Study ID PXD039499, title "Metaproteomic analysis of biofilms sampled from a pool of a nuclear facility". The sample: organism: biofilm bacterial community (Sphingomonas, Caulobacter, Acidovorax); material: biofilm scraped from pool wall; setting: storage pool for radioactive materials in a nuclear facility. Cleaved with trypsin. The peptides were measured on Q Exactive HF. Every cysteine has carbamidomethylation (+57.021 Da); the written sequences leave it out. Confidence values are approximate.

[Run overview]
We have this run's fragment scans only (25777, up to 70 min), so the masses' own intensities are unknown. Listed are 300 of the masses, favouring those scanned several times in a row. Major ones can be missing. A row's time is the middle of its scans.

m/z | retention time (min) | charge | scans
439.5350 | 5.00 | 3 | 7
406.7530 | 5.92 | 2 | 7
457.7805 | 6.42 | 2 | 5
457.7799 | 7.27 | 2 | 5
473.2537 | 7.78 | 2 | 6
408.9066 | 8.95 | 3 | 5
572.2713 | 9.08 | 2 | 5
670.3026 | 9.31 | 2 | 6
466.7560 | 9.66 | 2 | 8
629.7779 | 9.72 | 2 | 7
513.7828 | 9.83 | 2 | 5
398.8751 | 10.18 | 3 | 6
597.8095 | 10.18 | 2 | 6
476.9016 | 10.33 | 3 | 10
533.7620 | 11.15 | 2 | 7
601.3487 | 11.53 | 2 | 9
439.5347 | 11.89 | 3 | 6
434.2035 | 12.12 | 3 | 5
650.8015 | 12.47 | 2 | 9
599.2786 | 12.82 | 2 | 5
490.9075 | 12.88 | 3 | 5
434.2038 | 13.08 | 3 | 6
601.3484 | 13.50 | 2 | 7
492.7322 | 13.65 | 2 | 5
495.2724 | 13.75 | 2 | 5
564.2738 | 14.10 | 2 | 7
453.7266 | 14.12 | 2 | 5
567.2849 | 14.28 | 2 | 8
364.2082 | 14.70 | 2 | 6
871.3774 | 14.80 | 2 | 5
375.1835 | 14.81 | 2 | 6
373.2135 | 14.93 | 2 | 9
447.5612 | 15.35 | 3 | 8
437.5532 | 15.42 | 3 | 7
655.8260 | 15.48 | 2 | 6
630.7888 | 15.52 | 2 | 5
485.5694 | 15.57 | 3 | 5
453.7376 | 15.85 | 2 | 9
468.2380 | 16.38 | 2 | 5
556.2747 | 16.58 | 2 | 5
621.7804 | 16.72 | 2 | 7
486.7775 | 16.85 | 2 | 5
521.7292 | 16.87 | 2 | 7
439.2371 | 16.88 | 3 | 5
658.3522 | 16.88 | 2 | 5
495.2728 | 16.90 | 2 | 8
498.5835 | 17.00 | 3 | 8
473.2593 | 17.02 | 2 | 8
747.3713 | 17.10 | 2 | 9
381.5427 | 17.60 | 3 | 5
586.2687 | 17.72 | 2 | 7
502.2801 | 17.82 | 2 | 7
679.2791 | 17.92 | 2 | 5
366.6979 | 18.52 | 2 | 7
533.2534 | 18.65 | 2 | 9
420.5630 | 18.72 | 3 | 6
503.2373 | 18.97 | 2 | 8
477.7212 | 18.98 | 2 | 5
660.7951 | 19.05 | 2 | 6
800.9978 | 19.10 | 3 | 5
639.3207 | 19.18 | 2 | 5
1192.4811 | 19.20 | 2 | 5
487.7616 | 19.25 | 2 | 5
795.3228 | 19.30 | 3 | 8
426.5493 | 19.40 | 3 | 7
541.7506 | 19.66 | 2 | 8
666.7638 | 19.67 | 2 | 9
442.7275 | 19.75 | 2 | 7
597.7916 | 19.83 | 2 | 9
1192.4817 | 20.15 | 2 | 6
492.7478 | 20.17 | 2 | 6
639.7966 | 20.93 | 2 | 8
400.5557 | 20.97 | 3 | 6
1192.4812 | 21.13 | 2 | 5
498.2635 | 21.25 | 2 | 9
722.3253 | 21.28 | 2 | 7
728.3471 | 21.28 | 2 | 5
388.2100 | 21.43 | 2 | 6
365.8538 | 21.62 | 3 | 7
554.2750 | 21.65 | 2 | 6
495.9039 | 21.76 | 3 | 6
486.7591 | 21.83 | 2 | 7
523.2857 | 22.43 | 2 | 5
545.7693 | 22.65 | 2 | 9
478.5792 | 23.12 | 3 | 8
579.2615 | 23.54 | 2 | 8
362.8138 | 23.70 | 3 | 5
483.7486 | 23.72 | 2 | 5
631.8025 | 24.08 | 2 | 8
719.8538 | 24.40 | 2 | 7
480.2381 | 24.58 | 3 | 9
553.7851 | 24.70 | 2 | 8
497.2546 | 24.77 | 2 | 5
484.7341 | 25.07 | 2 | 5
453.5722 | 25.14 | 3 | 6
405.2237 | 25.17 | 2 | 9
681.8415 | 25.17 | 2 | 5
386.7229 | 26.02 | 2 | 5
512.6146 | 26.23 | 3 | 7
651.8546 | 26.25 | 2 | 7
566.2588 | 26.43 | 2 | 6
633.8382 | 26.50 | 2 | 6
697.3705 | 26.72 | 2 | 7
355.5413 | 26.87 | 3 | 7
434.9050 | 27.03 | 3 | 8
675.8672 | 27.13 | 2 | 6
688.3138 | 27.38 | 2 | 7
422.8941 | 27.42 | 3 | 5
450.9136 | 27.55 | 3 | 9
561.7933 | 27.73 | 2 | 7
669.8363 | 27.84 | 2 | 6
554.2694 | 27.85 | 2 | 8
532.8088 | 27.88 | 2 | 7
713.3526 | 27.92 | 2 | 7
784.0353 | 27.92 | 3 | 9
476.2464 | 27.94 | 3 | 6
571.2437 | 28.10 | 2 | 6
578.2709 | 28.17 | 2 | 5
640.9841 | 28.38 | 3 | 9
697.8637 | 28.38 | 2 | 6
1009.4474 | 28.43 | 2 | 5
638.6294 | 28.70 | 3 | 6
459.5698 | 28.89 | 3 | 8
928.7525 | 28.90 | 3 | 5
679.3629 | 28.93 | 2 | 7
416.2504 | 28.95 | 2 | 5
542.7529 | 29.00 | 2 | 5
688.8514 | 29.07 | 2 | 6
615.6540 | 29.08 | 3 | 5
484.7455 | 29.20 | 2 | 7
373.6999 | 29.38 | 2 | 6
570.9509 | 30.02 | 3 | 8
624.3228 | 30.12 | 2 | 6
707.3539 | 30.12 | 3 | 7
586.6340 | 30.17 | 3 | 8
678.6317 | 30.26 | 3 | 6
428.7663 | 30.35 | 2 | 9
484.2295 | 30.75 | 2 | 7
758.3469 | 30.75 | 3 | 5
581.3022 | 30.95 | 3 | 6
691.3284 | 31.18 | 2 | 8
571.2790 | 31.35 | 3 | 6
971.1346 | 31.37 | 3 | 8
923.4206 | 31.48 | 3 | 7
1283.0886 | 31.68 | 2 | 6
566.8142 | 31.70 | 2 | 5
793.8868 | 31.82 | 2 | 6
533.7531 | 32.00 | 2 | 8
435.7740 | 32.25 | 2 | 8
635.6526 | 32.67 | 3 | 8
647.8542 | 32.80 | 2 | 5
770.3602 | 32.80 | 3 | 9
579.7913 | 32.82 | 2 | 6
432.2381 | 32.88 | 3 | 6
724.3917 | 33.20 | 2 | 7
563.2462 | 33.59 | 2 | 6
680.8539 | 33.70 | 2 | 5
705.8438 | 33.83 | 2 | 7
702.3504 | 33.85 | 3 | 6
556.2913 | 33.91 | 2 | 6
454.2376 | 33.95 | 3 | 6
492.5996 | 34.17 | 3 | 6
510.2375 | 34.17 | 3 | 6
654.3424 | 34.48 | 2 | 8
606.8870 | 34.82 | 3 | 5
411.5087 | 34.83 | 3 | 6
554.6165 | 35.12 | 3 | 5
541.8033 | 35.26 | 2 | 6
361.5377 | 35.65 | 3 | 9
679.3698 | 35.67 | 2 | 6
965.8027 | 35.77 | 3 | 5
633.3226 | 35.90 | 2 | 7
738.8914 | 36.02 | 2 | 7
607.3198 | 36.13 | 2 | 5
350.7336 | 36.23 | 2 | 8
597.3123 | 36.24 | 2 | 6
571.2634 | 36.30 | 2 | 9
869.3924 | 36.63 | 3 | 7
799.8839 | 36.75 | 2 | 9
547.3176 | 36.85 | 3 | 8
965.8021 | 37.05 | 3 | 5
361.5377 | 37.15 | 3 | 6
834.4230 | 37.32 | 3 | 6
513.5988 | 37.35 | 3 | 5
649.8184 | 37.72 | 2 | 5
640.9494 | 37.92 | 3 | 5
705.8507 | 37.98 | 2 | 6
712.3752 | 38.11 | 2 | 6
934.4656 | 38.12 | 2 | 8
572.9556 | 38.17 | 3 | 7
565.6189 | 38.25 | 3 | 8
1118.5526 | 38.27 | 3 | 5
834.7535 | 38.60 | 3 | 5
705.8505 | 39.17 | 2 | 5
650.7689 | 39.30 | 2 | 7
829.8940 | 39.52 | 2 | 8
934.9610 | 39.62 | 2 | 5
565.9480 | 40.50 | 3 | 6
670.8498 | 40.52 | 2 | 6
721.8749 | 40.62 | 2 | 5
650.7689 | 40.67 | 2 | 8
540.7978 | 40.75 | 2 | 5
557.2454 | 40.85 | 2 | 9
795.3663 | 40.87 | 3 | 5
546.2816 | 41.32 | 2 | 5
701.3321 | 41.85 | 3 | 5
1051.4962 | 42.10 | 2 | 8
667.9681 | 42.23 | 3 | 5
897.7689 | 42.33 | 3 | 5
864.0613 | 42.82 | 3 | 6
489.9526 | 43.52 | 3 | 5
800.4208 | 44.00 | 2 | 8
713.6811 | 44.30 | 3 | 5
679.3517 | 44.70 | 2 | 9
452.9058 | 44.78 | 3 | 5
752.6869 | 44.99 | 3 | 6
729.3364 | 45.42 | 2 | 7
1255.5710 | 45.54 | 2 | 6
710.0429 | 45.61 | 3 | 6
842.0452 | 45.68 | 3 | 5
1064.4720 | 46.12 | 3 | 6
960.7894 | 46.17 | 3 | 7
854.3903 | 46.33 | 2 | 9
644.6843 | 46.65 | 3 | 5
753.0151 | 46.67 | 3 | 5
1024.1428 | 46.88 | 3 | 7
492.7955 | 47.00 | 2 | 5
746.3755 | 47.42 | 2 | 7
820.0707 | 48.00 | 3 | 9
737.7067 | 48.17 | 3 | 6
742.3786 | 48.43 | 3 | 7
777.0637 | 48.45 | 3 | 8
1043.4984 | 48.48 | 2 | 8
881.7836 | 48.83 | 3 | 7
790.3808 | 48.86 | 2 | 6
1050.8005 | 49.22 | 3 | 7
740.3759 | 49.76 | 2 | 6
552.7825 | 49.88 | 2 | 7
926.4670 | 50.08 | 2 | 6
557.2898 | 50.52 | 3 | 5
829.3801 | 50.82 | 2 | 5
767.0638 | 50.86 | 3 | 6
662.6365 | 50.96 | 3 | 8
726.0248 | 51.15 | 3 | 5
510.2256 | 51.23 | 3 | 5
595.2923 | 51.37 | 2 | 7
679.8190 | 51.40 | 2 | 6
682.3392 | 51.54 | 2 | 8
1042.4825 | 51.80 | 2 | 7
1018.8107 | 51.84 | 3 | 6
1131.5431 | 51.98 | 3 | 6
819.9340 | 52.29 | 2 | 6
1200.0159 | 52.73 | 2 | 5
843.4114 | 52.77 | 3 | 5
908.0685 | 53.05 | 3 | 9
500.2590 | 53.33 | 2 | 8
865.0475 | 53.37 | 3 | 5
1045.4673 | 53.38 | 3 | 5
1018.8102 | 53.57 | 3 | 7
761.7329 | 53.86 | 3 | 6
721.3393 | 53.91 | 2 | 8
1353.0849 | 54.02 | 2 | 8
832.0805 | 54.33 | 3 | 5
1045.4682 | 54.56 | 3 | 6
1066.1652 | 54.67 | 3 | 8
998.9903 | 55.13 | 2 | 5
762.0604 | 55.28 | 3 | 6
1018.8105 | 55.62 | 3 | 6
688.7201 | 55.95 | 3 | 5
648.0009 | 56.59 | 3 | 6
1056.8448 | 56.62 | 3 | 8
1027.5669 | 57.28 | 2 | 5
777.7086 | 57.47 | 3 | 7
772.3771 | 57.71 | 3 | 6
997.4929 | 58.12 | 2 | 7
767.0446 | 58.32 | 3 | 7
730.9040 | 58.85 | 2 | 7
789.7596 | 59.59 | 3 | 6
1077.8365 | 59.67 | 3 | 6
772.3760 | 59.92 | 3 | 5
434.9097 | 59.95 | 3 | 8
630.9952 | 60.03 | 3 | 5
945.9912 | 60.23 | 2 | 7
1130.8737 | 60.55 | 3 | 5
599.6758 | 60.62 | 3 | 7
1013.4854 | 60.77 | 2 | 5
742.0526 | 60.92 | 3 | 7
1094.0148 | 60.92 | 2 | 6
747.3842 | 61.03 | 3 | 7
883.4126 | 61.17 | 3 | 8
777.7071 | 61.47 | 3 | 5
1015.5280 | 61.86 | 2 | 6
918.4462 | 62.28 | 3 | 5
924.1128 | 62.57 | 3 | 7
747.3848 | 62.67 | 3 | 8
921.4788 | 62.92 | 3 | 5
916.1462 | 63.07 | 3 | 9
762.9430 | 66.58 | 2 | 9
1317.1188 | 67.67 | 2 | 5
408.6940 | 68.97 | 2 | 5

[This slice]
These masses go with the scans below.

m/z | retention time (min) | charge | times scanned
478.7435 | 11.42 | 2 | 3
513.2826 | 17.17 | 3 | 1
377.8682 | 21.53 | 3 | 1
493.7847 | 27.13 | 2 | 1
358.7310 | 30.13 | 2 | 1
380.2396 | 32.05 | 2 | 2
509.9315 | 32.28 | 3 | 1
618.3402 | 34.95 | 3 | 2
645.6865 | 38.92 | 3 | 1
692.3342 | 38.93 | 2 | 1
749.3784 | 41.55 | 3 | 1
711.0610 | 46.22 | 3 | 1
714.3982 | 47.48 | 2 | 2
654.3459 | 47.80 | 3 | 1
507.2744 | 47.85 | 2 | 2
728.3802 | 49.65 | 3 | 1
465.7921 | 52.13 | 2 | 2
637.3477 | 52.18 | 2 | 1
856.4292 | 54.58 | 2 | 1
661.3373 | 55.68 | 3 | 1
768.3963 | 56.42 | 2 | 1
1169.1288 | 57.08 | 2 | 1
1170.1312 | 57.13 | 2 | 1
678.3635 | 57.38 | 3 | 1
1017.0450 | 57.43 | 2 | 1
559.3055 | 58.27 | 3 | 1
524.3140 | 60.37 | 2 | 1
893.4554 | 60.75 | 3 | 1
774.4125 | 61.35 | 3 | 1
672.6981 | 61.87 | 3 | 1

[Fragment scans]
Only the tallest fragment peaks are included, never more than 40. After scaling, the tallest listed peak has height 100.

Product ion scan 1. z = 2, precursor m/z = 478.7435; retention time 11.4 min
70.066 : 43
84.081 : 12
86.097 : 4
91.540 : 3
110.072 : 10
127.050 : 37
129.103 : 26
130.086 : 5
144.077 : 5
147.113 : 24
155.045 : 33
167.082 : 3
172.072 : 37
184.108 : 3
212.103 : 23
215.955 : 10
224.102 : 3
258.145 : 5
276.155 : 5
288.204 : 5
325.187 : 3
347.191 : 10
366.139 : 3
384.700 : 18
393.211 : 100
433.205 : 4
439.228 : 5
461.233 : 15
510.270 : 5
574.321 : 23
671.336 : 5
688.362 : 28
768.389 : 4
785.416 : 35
Assignment: GNPNLNAEK (0.99)
Annotation: 70.07 = P immonium, 84.08 = K-NH3 immonium, 86.10 = L/I immonium, 129.10 = y1-H2O, 130.09 = y1-NH3, 144.08 = a2, 147.11 = y1, 155.05 = b2-NH3, 172.07 = b2, 184.11 = internal NP-CO, 212.10 = internal NP, 258.15 = y2-H2O, 276.16 = y2, 325.19 = internal PNL, 347.19 = y3, 366.14 = b4-NH3, 384.70 = y7-NH3^2, 393.21 = y7^2, 439.23 = internal NPNL, 461.23 = y4, 510.27 = internal PNLNA, 574.32 = y5, 671.34 = y6-NH3, 688.36 = y6, 768.39 = y7-NH3, 785.42 = y7

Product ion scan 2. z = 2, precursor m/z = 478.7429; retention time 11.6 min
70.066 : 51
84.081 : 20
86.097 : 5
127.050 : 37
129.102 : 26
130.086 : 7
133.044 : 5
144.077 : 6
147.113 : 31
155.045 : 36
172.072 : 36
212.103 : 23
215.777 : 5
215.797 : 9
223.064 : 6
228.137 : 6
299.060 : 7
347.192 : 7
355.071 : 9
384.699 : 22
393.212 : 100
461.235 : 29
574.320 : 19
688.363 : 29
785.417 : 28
The same precursor as scan 1 and at about the same time. Shared peaks include scan 1's b2, y1, y3, y4, y5, y6, y7 and y7^2.
Assignment: GNPNLNAEK (0.99)
Annotation: 70.07 = P immonium, 84.08 = K-NH3 immonium, 86.10 = L/I immonium, 129.10 = y1-H2O, 130.09 = y1-NH3, 144.08 = a2, 147.11 = y1, 155.05 = b2-NH3, 172.07 = b2, 212.10 = internal NP, 228.14 = internal NL, 347.19 = y3, 384.70 = y7-NH3^2, 393.21 = y7^2, 461.24 = y4, 574.32 = y5, 688.36 = y6, 785.42 = y7

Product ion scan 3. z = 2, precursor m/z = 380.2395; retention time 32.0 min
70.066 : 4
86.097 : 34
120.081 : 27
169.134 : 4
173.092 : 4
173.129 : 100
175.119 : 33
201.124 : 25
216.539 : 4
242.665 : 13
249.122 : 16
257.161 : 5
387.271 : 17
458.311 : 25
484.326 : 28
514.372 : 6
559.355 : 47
Assignment: SLTALVR (0.98)
Annotation: 86.10 = L/I immonium, 173.09 = internal TA, 173.13 = a2, 175.12 = y1, 201.12 = b2, 257.16 = y2-NH3, 387.27 = y3, 458.31 = y4, 559.36 = y5

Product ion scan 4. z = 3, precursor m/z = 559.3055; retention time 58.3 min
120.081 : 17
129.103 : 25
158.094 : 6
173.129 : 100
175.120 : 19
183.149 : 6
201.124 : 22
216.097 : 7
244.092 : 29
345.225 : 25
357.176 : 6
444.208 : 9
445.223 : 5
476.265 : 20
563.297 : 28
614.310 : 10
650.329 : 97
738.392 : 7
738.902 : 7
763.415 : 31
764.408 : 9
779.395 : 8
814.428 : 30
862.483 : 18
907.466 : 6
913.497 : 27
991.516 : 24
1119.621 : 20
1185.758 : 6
Assignment: SLNEIKEVLSSMGLR (0.99)
Annotation: 158.09 = y1-NH3, 173.13 = a2, 175.12 = y1, 201.12 = b2, 216.10 = internal NE-CO, 244.09 = internal NE, 345.23 = y3, 357.18 = internal LNE, 444.21 = b4, 476.27 = y4, 563.30 = y5, 650.33 = y6, 738.39 = y13^2, 763.42 = y7, 814.43 = b7, 862.48 = y8, 913.50 = b8, 991.52 = y9, 1119.62 = y10

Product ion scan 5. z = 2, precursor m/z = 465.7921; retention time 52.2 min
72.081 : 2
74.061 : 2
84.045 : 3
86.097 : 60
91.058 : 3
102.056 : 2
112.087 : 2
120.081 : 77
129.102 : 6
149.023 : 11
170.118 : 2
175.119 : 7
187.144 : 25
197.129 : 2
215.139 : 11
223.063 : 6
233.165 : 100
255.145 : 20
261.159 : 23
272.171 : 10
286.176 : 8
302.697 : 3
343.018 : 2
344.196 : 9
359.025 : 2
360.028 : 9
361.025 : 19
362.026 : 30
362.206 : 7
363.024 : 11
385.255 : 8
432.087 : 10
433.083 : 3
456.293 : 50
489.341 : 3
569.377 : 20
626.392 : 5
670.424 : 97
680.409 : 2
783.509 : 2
Assignment: FITIALPR (0.99)
Annotation: 74.06 = T immonium, 86.10 = L/I immonium, 112.09 = R-NH3 immonium, 120.08 = F immonium, 175.12 = y1, 187.14 = internal IT-CO, 197.13 = internal IT-H2O, 215.14 = internal IT, 233.17 = a2, 255.15 = y2-NH3, 261.16 = b2, 272.17 = y2, 286.18 = internal TIA, 344.20 = b3-H2O, 362.21 = b3, 385.26 = y3, 456.29 = y4, 569.38 = y5, 670.42 = y6, 783.51 = y7

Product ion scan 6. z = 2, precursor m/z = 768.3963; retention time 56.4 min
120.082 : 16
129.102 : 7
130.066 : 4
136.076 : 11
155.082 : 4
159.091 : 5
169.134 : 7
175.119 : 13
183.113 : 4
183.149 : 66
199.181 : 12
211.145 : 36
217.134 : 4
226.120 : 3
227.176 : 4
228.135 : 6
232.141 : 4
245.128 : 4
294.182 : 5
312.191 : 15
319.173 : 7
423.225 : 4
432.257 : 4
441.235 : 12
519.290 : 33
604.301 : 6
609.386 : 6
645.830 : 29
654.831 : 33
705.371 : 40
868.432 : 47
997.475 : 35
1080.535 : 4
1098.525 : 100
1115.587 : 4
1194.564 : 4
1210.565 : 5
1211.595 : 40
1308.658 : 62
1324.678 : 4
Assignment: AGVPLTEYWSLSGR (0.99)
Annotation: 136.08 = Y immonium, 159.09 = W immonium, 175.12 = y1, 183.15 = internal PL-CO, 211.15 = internal PL, 228.14 = b3, 232.14 = y2, 294.18 = internal PLT-H2O, 312.19 = internal PLT, 319.17 = y3, 432.26 = y4, 441.24 = internal PLTE, 519.29 = y5, 604.30 = internal PLTEY, 645.83 = y11-H2O^2, 654.83 = y11^2, 705.37 = y6, 868.43 = y7, 997.48 = y8, 1098.53 = y9, 1308.66 = y11

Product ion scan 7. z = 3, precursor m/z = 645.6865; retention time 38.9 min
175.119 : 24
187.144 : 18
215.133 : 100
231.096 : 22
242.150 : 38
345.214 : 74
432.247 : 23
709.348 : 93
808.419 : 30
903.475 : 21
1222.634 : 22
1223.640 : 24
Assignment: LQTELKTEALVNYSPTK (0.90)
Annotation: 231.10 = internal TE, 242.15 = b2, 345.21 = y3, 432.25 = y4, 709.35 = y6, 808.42 = y7, 1222.63 = y11, 1223.64 = y11+i

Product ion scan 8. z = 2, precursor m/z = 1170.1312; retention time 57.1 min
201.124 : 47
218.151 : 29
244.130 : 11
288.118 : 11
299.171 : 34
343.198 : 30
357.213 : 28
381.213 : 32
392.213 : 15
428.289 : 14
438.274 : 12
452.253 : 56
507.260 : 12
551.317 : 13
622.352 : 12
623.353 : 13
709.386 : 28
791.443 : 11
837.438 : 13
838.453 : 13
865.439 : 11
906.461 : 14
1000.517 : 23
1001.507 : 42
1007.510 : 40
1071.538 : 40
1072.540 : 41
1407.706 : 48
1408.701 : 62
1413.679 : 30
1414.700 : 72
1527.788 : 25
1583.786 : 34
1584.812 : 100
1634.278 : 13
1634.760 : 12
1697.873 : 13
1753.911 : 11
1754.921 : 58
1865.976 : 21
Assignment: VSVGIQGLGINEVAYQSAVAYAK isolated at M+2 (0.95)
Annotation: 201.12 = y2-NH3, 218.15 = y2, 244.13 = internal SVG, 299.17 = internal GIQ, 343.20 = b4, 357.21 = internal SVGI, 381.21 = y3, 438.27 = b5-H2O, 452.25 = y4, 551.32 = y5, 622.35 = y6, 623.35 = b7-H2O, 709.39 = y7, 837.44 = y8, 1000.52 = y9, 1071.54 = y10, 1072.54 = y10+i, 1413.68 = y13, 1583.79 = y15, 1697.87 = b17-H2O, 1753.91 = y17, 1754.92 = y17+i

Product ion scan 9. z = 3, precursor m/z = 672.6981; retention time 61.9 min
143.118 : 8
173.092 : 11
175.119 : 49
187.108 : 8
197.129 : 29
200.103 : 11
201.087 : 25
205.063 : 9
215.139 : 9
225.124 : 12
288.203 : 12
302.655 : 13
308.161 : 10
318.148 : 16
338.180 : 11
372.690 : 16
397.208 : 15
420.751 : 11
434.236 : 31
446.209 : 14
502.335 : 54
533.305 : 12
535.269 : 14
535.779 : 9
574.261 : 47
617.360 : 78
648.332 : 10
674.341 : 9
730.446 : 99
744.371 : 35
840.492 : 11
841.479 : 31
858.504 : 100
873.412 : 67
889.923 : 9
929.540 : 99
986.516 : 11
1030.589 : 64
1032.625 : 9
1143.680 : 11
Assignment: M[Oxidation]GLQQVAELTAQLDTILR (0.99)
Annotation: 173.09 = internal TA, 175.12 = y1, 197.13 = internal LT-H2O, 200.10 = internal AQ, 201.09 = internal AE, 205.06 = b2, 215.14 = internal LT, 288.20 = y2, 318.15 = b3, 420.75 = y7-H2O^2, 446.21 = b4, 502.34 = y4, 574.26 = b5, 617.36 = y5, 730.45 = y6, 744.37 = b7, 840.49 = y7-H2O, 841.48 = y7-NH3, 858.50 = y7, 873.41 = b8, 929.54 = y8, 1030.59 = y9, 1143.68 = y10

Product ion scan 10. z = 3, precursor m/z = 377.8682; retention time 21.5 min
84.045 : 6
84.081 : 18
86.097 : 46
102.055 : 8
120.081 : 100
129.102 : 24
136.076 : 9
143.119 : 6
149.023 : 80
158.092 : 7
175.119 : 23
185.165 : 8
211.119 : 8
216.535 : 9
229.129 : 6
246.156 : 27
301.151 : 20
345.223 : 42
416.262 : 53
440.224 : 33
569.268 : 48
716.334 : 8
Assignment: ARPDEFAVAR (0.99)
Annotation: 84.05 = E-H2O immonium, 102.06 = E immonium, 120.08 = F immonium, 158.09 = y1-NH3, 175.12 = y1, 211.12 = b2-NH3, 229.13 = y2-NH3, 246.16 = y2, 345.22 = y3, 416.26 = y4, 440.22 = b4, 569.27 = b5, 716.33 = b6

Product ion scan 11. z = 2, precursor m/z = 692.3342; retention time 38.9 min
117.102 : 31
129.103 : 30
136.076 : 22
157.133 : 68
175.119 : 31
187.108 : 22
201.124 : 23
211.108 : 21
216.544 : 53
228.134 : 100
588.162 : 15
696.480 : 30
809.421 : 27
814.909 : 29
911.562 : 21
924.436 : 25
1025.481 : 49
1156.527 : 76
Assignment: VQMTDGTVFETR (0.90)
Annotation: 175.12 = y1, 201.12 = internal TV, 211.11 = b2-NH3, 228.13 = b2, 809.42 = y7, 924.44 = y8, 1025.48 = y9, 1156.53 = y10

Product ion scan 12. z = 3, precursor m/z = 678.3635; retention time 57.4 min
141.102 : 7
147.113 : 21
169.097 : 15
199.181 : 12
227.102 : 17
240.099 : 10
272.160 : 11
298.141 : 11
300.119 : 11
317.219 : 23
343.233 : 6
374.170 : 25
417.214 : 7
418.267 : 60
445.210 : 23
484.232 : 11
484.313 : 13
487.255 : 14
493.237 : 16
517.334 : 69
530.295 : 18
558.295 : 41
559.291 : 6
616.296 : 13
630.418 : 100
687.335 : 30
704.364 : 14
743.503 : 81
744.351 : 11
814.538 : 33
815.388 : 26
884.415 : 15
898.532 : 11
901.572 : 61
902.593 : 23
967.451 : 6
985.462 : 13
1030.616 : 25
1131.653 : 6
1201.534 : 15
Assignment: APEFIEQSTESAILVTGIK (0.99)
Annotation: 141.10 = a2, 147.11 = y1, 169.10 = b2, 227.10 = internal PE, 272.16 = internal SAI, 298.14 = b3, 317.22 = y3, 374.17 = internal PEF, 417.21 = a4, 418.27 = y4, 445.21 = b4, 487.26 = internal PEFI, 517.33 = y5, 530.30 = a5, 558.30 = b5, 616.30 = internal PEFIE, 630.42 = y6, 687.34 = b6, 743.50 = y7, 814.54 = y8, 815.39 = b7, 884.42 = b8-H2O, 901.57 = y9, 985.46 = b9-H2O, 1030.62 = y10, 1131.65 = y11, 1201.53 = b11-H2O

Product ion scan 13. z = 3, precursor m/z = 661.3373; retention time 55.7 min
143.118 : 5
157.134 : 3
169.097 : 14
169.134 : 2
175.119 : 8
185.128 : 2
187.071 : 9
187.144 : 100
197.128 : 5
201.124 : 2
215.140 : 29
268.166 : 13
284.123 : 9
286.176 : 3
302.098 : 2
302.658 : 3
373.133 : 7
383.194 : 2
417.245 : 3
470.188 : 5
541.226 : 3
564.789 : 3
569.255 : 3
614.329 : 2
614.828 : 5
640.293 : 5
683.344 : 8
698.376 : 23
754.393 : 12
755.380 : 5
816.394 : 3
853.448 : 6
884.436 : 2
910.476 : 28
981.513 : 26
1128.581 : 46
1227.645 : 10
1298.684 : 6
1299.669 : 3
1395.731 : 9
Assignment: TLADADPAVFAGVAHELER (0.99)
Annotation: 157.13 = internal LA-CO, 169.10 = internal PA, 175.12 = y1, 185.13 = internal LA, 187.07 = internal AD, 187.14 = a2, 197.13 = b2-H2O, 215.14 = b2, 268.17 = b3-H2O, 284.12 = internal ADP, 286.18 = b3, 302.10 = internal DAD, 373.13 = internal ADAD, 383.19 = b4-H2O, 417.25 = y3, 564.79 = y10^2, 569.26 = b6-H2O, 614.33 = y11^2, 683.34 = y5, 698.38 = y13^2, 754.39 = y6, 853.45 = y7, 884.44 = y17^2, 910.48 = y8, 981.51 = y9, 1128.58 = y10, 1227.65 = y11, 1298.68 = y12, 1299.67 = b14, 1395.73 = y13

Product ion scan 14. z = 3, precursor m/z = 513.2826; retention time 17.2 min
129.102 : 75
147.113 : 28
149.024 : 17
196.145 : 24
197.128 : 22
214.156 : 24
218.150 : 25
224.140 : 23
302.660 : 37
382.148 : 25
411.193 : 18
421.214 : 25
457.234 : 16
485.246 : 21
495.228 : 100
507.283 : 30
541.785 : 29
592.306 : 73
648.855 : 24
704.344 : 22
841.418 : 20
Assignment: QLITGIAHDKNEAK (0.99)
Annotation: 129.10 = y1-H2O, 147.11 = y1, 214.16 = a2, 218.15 = y2, 224.14 = b2-H2O, 421.21 = y7^2, 507.28 = p-H2O^3, 541.79 = y10^2, 592.31 = y11^2, 648.86 = y12^2, 841.42 = y7

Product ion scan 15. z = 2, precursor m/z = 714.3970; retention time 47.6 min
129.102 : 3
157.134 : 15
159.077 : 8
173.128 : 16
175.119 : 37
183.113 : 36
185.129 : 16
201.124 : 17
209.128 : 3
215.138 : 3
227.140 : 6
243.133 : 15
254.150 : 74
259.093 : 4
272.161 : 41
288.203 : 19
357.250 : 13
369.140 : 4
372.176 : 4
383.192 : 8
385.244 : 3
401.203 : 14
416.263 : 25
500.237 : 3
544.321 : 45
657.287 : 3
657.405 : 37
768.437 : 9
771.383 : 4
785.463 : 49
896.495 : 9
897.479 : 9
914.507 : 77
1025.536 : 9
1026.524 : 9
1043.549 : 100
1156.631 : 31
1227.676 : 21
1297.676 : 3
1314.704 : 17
Assignment: not identified

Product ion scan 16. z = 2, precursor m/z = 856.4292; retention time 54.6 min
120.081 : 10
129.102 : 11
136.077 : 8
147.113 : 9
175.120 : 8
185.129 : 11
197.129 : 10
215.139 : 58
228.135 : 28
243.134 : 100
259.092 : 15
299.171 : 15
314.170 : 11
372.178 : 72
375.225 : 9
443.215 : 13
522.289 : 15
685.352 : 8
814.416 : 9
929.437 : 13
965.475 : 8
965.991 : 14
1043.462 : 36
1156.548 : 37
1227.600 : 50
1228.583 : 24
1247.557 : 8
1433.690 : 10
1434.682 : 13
Assignment: LEEIALNDEYFVEK (0.99)
Annotation: 120.08 = F immonium, 129.10 = y1-H2O, 136.08 = Y immonium, 147.11 = y1, 185.13 = internal IA, 215.14 = a2, 228.14 = internal LN, 243.13 = b2, 259.09 = internal EE, 299.17 = internal ALN, 314.17 = internal EIA, 372.18 = b3, 375.23 = y3, 443.22 = internal EEIA, 522.29 = y4, 685.35 = y5, 929.44 = y7, 1043.46 = y8, 1156.55 = y9, 1227.60 = y10

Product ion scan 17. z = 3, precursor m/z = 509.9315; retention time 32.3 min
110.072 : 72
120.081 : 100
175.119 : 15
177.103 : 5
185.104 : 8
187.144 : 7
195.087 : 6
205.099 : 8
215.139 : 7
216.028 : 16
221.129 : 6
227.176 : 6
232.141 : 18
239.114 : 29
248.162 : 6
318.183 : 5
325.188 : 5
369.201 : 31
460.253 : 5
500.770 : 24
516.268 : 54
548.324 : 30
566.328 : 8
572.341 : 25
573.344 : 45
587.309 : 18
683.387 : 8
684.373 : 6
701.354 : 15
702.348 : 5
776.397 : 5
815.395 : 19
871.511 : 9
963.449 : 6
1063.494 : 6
Assignment: HTLITFNNAFHGR (0.99)
Annotation: 110.07 = H immonium, 120.08 = F immonium, 175.12 = y1, 185.10 = y3^2, 187.14 = internal TL-CO, 195.09 = internal HG, 215.14 = internal TL, 227.18 = internal LI, 232.14 = y2, 239.11 = b2, 369.20 = y3, 516.27 = y4, 548.32 = b5-H2O, 566.33 = b5, 587.31 = y5, 701.35 = y6, 815.40 = y7, 1063.49 = y9

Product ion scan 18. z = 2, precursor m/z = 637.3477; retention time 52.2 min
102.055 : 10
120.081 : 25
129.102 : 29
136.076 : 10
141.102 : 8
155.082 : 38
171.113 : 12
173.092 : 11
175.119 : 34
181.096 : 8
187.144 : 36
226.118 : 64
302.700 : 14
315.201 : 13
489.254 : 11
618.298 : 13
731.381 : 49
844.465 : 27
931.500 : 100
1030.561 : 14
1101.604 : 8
Assignment: ATAVSLLEWQR (0.99)
Annotation: 102.06 = E immonium, 155.08 = b2-H2O, 171.11 = internal AV, 173.09 = b2, 175.12 = y1, 226.12 = b3-H2O, 489.25 = y3, 618.30 = y4, 731.38 = y5, 844.47 = y6, 931.50 = y7, 1030.56 = y8, 1101.60 = y9

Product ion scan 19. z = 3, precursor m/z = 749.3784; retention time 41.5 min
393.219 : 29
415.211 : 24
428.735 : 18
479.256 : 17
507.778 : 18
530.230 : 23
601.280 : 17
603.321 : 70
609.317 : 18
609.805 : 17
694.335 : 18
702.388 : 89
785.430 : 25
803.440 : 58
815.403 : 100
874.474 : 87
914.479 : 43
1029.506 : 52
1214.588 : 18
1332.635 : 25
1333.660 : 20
Assignment: RADIFVTATGNADVITADHMK (0.99)
Annotation: 393.22 = b7-H2O^2, 415.21 = y3, 428.74 = b8-H2O^2, 479.26 = b9-H2O^2, 507.78 = b10-H2O^2, 530.23 = y4, 601.28 = y5, 603.32 = b5, 609.32 = b12^2, 702.39 = b6, 785.43 = b7-H2O, 803.44 = b7, 815.40 = y7, 874.47 = b8, 914.48 = y8, 1029.51 = y9, 1214.59 = y11, 1332.64 = b13

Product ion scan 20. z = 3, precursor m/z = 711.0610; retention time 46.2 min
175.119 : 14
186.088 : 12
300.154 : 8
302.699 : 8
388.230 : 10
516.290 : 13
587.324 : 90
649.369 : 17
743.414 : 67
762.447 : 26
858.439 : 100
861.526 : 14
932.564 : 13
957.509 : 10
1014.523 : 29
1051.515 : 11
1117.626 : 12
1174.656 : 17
Assignment: LGEVHLIVAGQGVDGVAQAAAR (0.99)
Annotation: 175.12 = y1, 186.09 = internal GQ, 300.15 = b3, 388.23 = y4, 516.29 = y5, 587.32 = y6, 649.37 = b6, 743.41 = y8, 762.45 = b7, 858.44 = y9, 861.53 = b8, 932.56 = b9, 957.51 = y10, 1014.52 = y11, 1117.63 = b11, 1174.66 = b12

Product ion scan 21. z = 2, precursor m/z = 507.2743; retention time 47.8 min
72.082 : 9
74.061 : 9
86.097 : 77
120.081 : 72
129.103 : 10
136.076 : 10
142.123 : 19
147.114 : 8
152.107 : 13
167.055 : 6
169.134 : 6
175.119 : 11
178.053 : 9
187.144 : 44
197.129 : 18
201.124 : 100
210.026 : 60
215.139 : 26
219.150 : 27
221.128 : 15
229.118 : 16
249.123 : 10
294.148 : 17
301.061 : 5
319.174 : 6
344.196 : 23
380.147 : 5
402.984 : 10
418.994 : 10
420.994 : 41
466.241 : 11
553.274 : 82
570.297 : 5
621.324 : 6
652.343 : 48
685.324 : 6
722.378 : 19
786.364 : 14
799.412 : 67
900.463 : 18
Assignment: LTFVSFGSR (0.99)
Annotation: 72.08 = V immonium, 74.06 = T immonium, 86.10 = L/I immonium, 120.08 = F immonium, 175.12 = y1, 187.14 = a2, 197.13 = b2-H2O, 215.14 = b2, 221.13 = internal TF-CO, 249.12 = internal TF, 319.17 = y3, 344.20 = b3-H2O, 466.24 = y4, 553.27 = y5, 652.34 = y6, 799.41 = y7, 900.46 = y8

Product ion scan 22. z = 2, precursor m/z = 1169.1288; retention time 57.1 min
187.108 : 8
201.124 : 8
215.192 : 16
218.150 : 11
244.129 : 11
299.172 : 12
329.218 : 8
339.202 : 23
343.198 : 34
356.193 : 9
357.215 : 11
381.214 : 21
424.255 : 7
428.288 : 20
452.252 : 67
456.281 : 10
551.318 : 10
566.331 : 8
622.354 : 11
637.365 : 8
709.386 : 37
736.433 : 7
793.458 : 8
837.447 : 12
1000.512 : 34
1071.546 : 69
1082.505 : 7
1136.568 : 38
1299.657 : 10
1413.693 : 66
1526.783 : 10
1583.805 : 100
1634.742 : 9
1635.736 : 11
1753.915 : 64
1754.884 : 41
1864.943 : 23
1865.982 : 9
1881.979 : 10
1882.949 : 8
Assignment: VSVGIQGLGINEVAYQSAVAYAK (0.99)
Annotation: 187.11 = b2, 201.12 = y2-NH3, 218.15 = y2, 244.13 = internal SVG, 299.17 = internal GIQ, 343.20 = b4, 356.19 = internal GIQG, 357.22 = internal SVGI, 381.21 = y3, 428.29 = a5, 452.25 = y4, 456.28 = b5, 551.32 = y5, 566.33 = b6-H2O, 622.35 = y6, 709.39 = y7, 736.43 = b8-H2O, 793.46 = b9-H2O, 837.45 = y8, 1000.51 = y9, 1071.55 = y10, 1299.66 = y12, 1413.69 = y13, 1526.78 = y14, 1583.81 = y15, 1753.92 = y17, 1864.94 = y18-NH3, 1881.98 = y18

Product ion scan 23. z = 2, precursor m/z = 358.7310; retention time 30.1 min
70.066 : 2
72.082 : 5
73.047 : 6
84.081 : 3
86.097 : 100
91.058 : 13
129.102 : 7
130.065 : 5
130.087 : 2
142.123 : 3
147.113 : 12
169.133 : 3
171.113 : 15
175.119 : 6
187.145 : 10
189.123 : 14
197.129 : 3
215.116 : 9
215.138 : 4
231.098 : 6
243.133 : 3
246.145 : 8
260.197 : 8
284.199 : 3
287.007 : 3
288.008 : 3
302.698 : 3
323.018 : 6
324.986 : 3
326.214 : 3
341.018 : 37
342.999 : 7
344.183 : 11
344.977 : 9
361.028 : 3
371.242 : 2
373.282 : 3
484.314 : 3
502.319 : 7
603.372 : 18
Assignment: no peptide assigned

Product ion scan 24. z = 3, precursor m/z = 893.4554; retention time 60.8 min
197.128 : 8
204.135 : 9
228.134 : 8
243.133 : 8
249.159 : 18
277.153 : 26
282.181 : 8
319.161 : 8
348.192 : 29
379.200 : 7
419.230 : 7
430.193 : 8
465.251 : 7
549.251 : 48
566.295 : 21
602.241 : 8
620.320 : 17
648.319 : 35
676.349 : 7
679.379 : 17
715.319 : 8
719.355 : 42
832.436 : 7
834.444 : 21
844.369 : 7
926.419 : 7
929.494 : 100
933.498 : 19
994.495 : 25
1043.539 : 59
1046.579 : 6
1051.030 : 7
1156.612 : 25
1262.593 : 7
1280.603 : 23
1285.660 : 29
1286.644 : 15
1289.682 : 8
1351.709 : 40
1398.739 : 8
Assignment: LYAAFLGTDAEQIEINPLAVTEDGK (0.99)
Annotation: 204.14 = y2, 228.13 = internal IN, 243.13 = internal IE, 249.16 = a2, 277.15 = b2, 282.18 = internal PLA, 319.16 = y3, 348.19 = b3, 419.23 = b4, 430.19 = y4-H2O, 465.25 = y9^2, 549.25 = y5, 566.30 = b5, 648.32 = y6, 679.38 = b6, 719.36 = y7, 832.44 = y8, 929.49 = y9, 1043.54 = y10, 1156.61 = y11, 1262.59 = b12-H2O, 1280.60 = b12, 1285.66 = y12, 1398.74 = y13

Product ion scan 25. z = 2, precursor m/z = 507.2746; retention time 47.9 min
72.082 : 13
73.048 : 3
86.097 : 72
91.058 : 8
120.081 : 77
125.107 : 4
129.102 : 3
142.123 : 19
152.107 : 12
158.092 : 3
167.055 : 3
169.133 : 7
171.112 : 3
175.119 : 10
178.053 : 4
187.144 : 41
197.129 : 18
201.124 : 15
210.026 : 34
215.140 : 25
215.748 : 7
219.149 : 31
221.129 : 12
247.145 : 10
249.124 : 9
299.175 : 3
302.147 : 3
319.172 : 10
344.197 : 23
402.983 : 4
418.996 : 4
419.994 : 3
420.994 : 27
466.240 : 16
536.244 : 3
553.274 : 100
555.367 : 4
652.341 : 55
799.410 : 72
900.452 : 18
Same precursor as scan 21 and at about the same time. Shared peaks include that scan's b2, y1, y3, y4, y5, y6, y7 and y8.
Assignment: LTFVSFGSR (0.99)
Annotation: 72.08 = V immonium, 86.10 = L/I immonium, 120.08 = F immonium, 158.09 = y1-NH3, 175.12 = y1, 187.14 = a2, 197.13 = b2-H2O, 215.14 = b2, 219.15 = internal FV-CO, 221.13 = internal TF-CO, 247.15 = internal FV, 249.12 = internal TF, 302.15 = y3-NH3, 319.17 = y3, 344.20 = b3-H2O, 466.24 = y4, 536.24 = y5-NH3, 553.27 = y5, 652.34 = y6, 799.41 = y7, 900.45 = y8

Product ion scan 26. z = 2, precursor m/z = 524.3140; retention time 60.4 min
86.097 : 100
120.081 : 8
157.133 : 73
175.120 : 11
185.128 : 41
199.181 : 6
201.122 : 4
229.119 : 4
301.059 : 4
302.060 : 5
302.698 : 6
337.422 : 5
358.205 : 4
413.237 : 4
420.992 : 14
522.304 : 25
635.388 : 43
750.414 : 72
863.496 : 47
Assignment: ALIDLFLSR (0.99)
Annotation: 86.10 = L/I immonium, 120.08 = F immonium, 157.13 = a2, 175.12 = y1, 185.13 = b2, 201.12 = internal LS, 229.12 = internal ID, 358.21 = y3-NH3, 413.24 = b4, 522.30 = y4, 635.39 = y5, 750.41 = y6, 863.50 = y7

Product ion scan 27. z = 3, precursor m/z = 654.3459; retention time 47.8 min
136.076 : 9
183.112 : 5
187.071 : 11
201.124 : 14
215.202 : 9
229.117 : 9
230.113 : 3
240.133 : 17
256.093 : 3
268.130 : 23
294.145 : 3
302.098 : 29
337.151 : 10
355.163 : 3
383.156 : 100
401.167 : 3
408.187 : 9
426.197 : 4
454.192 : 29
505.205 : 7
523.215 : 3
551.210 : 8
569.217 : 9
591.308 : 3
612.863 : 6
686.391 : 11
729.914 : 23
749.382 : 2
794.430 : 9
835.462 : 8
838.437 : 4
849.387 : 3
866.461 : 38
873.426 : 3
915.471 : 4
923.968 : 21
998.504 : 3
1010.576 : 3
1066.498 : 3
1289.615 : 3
Assignment: LDGSESFTIQNVAGLRPR isolated at M+1 (0.90)
Annotation: 201.12 = a2, 229.12 = b2, 268.13 = b3-H2O, 355.16 = b4-H2O, 612.86 = y11^2, 686.39 = y12^2, 729.91 = y13^2, 794.43 = y14^2, 866.46 = y16^2, 915.47 = y17-NH3^2, 923.97 = y17^2, 1010.58 = y9

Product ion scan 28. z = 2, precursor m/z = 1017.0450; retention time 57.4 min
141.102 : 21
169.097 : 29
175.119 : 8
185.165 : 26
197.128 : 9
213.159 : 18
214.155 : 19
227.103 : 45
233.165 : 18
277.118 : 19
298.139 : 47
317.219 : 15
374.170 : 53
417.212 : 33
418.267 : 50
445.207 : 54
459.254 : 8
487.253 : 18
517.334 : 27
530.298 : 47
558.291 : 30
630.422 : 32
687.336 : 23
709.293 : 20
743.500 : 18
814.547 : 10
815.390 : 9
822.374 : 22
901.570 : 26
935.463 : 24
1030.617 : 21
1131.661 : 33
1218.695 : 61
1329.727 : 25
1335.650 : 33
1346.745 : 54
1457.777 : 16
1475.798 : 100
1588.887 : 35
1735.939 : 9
The same neutral mass as scan 12, in a different charge state and at about the same time. Recurring here: that scan's y4, y5, y6, y7, y8, y9, y10 and y11.
Assignment: APEFIEQSTESAILVTGIK (0.99)
Annotation: 141.10 = a2, 169.10 = b2, 185.17 = internal LV-CO, 213.16 = internal LV, 227.10 = internal PE, 277.12 = internal EF, 298.14 = b3, 317.22 = y3, 374.17 = internal PEF, 417.21 = a4, 418.27 = y4, 445.21 = b4, 487.25 = internal PEFI, 517.33 = y5, 530.30 = a5, 558.29 = b5, 630.42 = y6, 687.34 = b6, 743.50 = y7, 814.55 = y8, 815.39 = b7, 901.57 = y9, 1030.62 = y10, 1131.66 = y11, 1218.70 = y12, 1329.73 = y13-NH3, 1346.75 = y13, 1457.78 = y14-H2O, 1475.80 = y14, 1588.89 = y15, 1735.94 = y16

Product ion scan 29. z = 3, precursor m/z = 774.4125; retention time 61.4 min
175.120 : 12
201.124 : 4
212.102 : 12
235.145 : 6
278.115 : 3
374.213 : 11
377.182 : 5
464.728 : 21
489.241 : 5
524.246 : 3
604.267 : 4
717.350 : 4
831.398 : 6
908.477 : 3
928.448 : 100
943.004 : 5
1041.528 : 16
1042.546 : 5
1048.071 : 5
Assignment: VYNFLGLTTGTIIPNLDDAQR (0.99)
Annotation: 175.12 = y1, 212.10 = internal PN, 235.15 = a2, 278.12 = internal YN, 374.21 = y3, 377.18 = b3, 464.73 = y8^2, 489.24 = y4, 524.25 = b4, 604.27 = y5, 717.35 = y6, 831.40 = y7, 908.48 = b8, 928.45 = y8, 1041.53 = y9

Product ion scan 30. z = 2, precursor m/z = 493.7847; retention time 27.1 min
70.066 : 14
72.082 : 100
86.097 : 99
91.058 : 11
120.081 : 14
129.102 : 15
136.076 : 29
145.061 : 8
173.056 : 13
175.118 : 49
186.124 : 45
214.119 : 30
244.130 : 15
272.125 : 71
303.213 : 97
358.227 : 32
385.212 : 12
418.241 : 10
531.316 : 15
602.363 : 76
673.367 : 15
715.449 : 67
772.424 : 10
Assignment: DGVLALDKR (0.99)
Annotation: 72.08 = V immonium, 86.10 = L/I immonium, 145.06 = a2, 173.06 = b2, 175.12 = y1, 244.13 = a3, 272.13 = b3, 303.21 = y2, 358.23 = y6^2, 385.21 = b4, 418.24 = y3, 531.32 = y4, 602.36 = y5, 715.45 = y6

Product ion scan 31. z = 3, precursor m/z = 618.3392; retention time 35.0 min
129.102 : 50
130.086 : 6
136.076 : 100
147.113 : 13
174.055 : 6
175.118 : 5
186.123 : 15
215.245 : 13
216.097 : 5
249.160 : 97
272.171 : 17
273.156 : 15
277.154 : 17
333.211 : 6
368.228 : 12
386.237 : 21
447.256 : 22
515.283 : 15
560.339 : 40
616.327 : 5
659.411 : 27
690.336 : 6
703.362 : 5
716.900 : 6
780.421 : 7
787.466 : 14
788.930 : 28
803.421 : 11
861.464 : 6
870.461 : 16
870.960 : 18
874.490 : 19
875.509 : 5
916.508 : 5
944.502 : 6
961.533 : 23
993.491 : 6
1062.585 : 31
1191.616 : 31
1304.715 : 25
Assignment: IYSGKLETSSQVLNSVK (0.99)
Annotation: 129.10 = y1-H2O, 130.09 = y1-NH3, 136.08 = Y immonium, 147.11 = y1, 186.12 = internal GK, 216.10 = internal SQ, 249.16 = a2, 273.16 = internal SGK, 277.15 = b2, 333.21 = y3, 386.24 = internal SGKL, 447.26 = y4, 560.34 = y5, 659.41 = y6, 716.90 = y13^2, 780.42 = y15-NH3^2, 787.47 = y7, 788.93 = y15^2, 861.46 = y16-H2O^2, 870.46 = y16^2, 870.96 = y16^2+i, 874.49 = y8, 944.50 = y9-NH3, 961.53 = y9, 1062.59 = y10, 1191.62 = y11, 1304.72 = y12

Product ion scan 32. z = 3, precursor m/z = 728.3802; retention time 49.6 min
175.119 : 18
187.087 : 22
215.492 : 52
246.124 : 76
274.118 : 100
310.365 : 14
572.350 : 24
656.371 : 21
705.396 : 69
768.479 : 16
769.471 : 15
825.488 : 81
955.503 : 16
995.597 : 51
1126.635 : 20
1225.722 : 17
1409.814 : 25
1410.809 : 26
Assignment: SWASAGVDPSVMGIGPVPATKR (0.90)
Annotation: 175.12 = y1, 246.12 = a2, 274.12 = b2, 572.35 = y5, 705.40 = y14^2, 768.48 = y7, 825.49 = y8, 955.50 = y20^2, 995.60 = y10, 1126.64 = y11, 1225.72 = y12, 1409.81 = y14, 1410.81 = y14+i

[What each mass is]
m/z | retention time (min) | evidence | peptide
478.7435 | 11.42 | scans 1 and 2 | GNPNLNAEK
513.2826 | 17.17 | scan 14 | QLITGIAHDKNEAK
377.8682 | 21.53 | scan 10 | ARPDEFAVAR
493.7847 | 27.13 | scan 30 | DGVLALDKR
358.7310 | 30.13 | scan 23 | unlabelled
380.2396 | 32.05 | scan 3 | SLTALVR
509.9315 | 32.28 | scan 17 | HTLITFNNAFHGR
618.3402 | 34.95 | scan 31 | IYSGKLETSSQVLNSVK
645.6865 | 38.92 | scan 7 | LQTELKTEALVNYSPTK
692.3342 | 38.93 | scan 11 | VQMTDGTVFETR
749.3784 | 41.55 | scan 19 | RADIFVTATGNADVITADHMK
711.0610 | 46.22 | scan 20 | LGEVHLIVAGQGVDGVAQAAAR
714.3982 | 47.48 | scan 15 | unlabelled
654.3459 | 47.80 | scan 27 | LDGSESFTIQNVAGLRPR isolated at M+1
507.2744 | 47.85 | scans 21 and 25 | LTFVSFGSR
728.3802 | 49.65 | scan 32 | SWASAGVDPSVMGIGPVPATKR
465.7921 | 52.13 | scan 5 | FITIALPR
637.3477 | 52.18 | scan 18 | ATAVSLLEWQR
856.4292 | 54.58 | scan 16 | LEEIALNDEYFVEK
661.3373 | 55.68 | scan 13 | TLADADPAVFAGVAHELER
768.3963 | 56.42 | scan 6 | AGVPLTEYWSLSGR
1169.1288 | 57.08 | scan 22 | VSVGIQGLGINEVAYQSAVAYAK
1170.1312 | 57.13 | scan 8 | VSVGIQGLGINEVAYQSAVAYAK isolated at M+2
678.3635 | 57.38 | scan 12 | APEFIEQSTESAILVTGIK
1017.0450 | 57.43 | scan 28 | APEFIEQSTESAILVTGIK
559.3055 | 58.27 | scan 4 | SLNEIKEVLSSMGLR
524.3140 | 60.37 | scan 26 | ALIDLFLSR
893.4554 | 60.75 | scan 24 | LYAAFLGTDAEQIEINPLAVTEDGK
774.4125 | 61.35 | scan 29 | VYNFLGLTTGTIIPNLDDAQR
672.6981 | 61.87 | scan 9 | M[Oxidation]GLQQVAELTAQLDTILR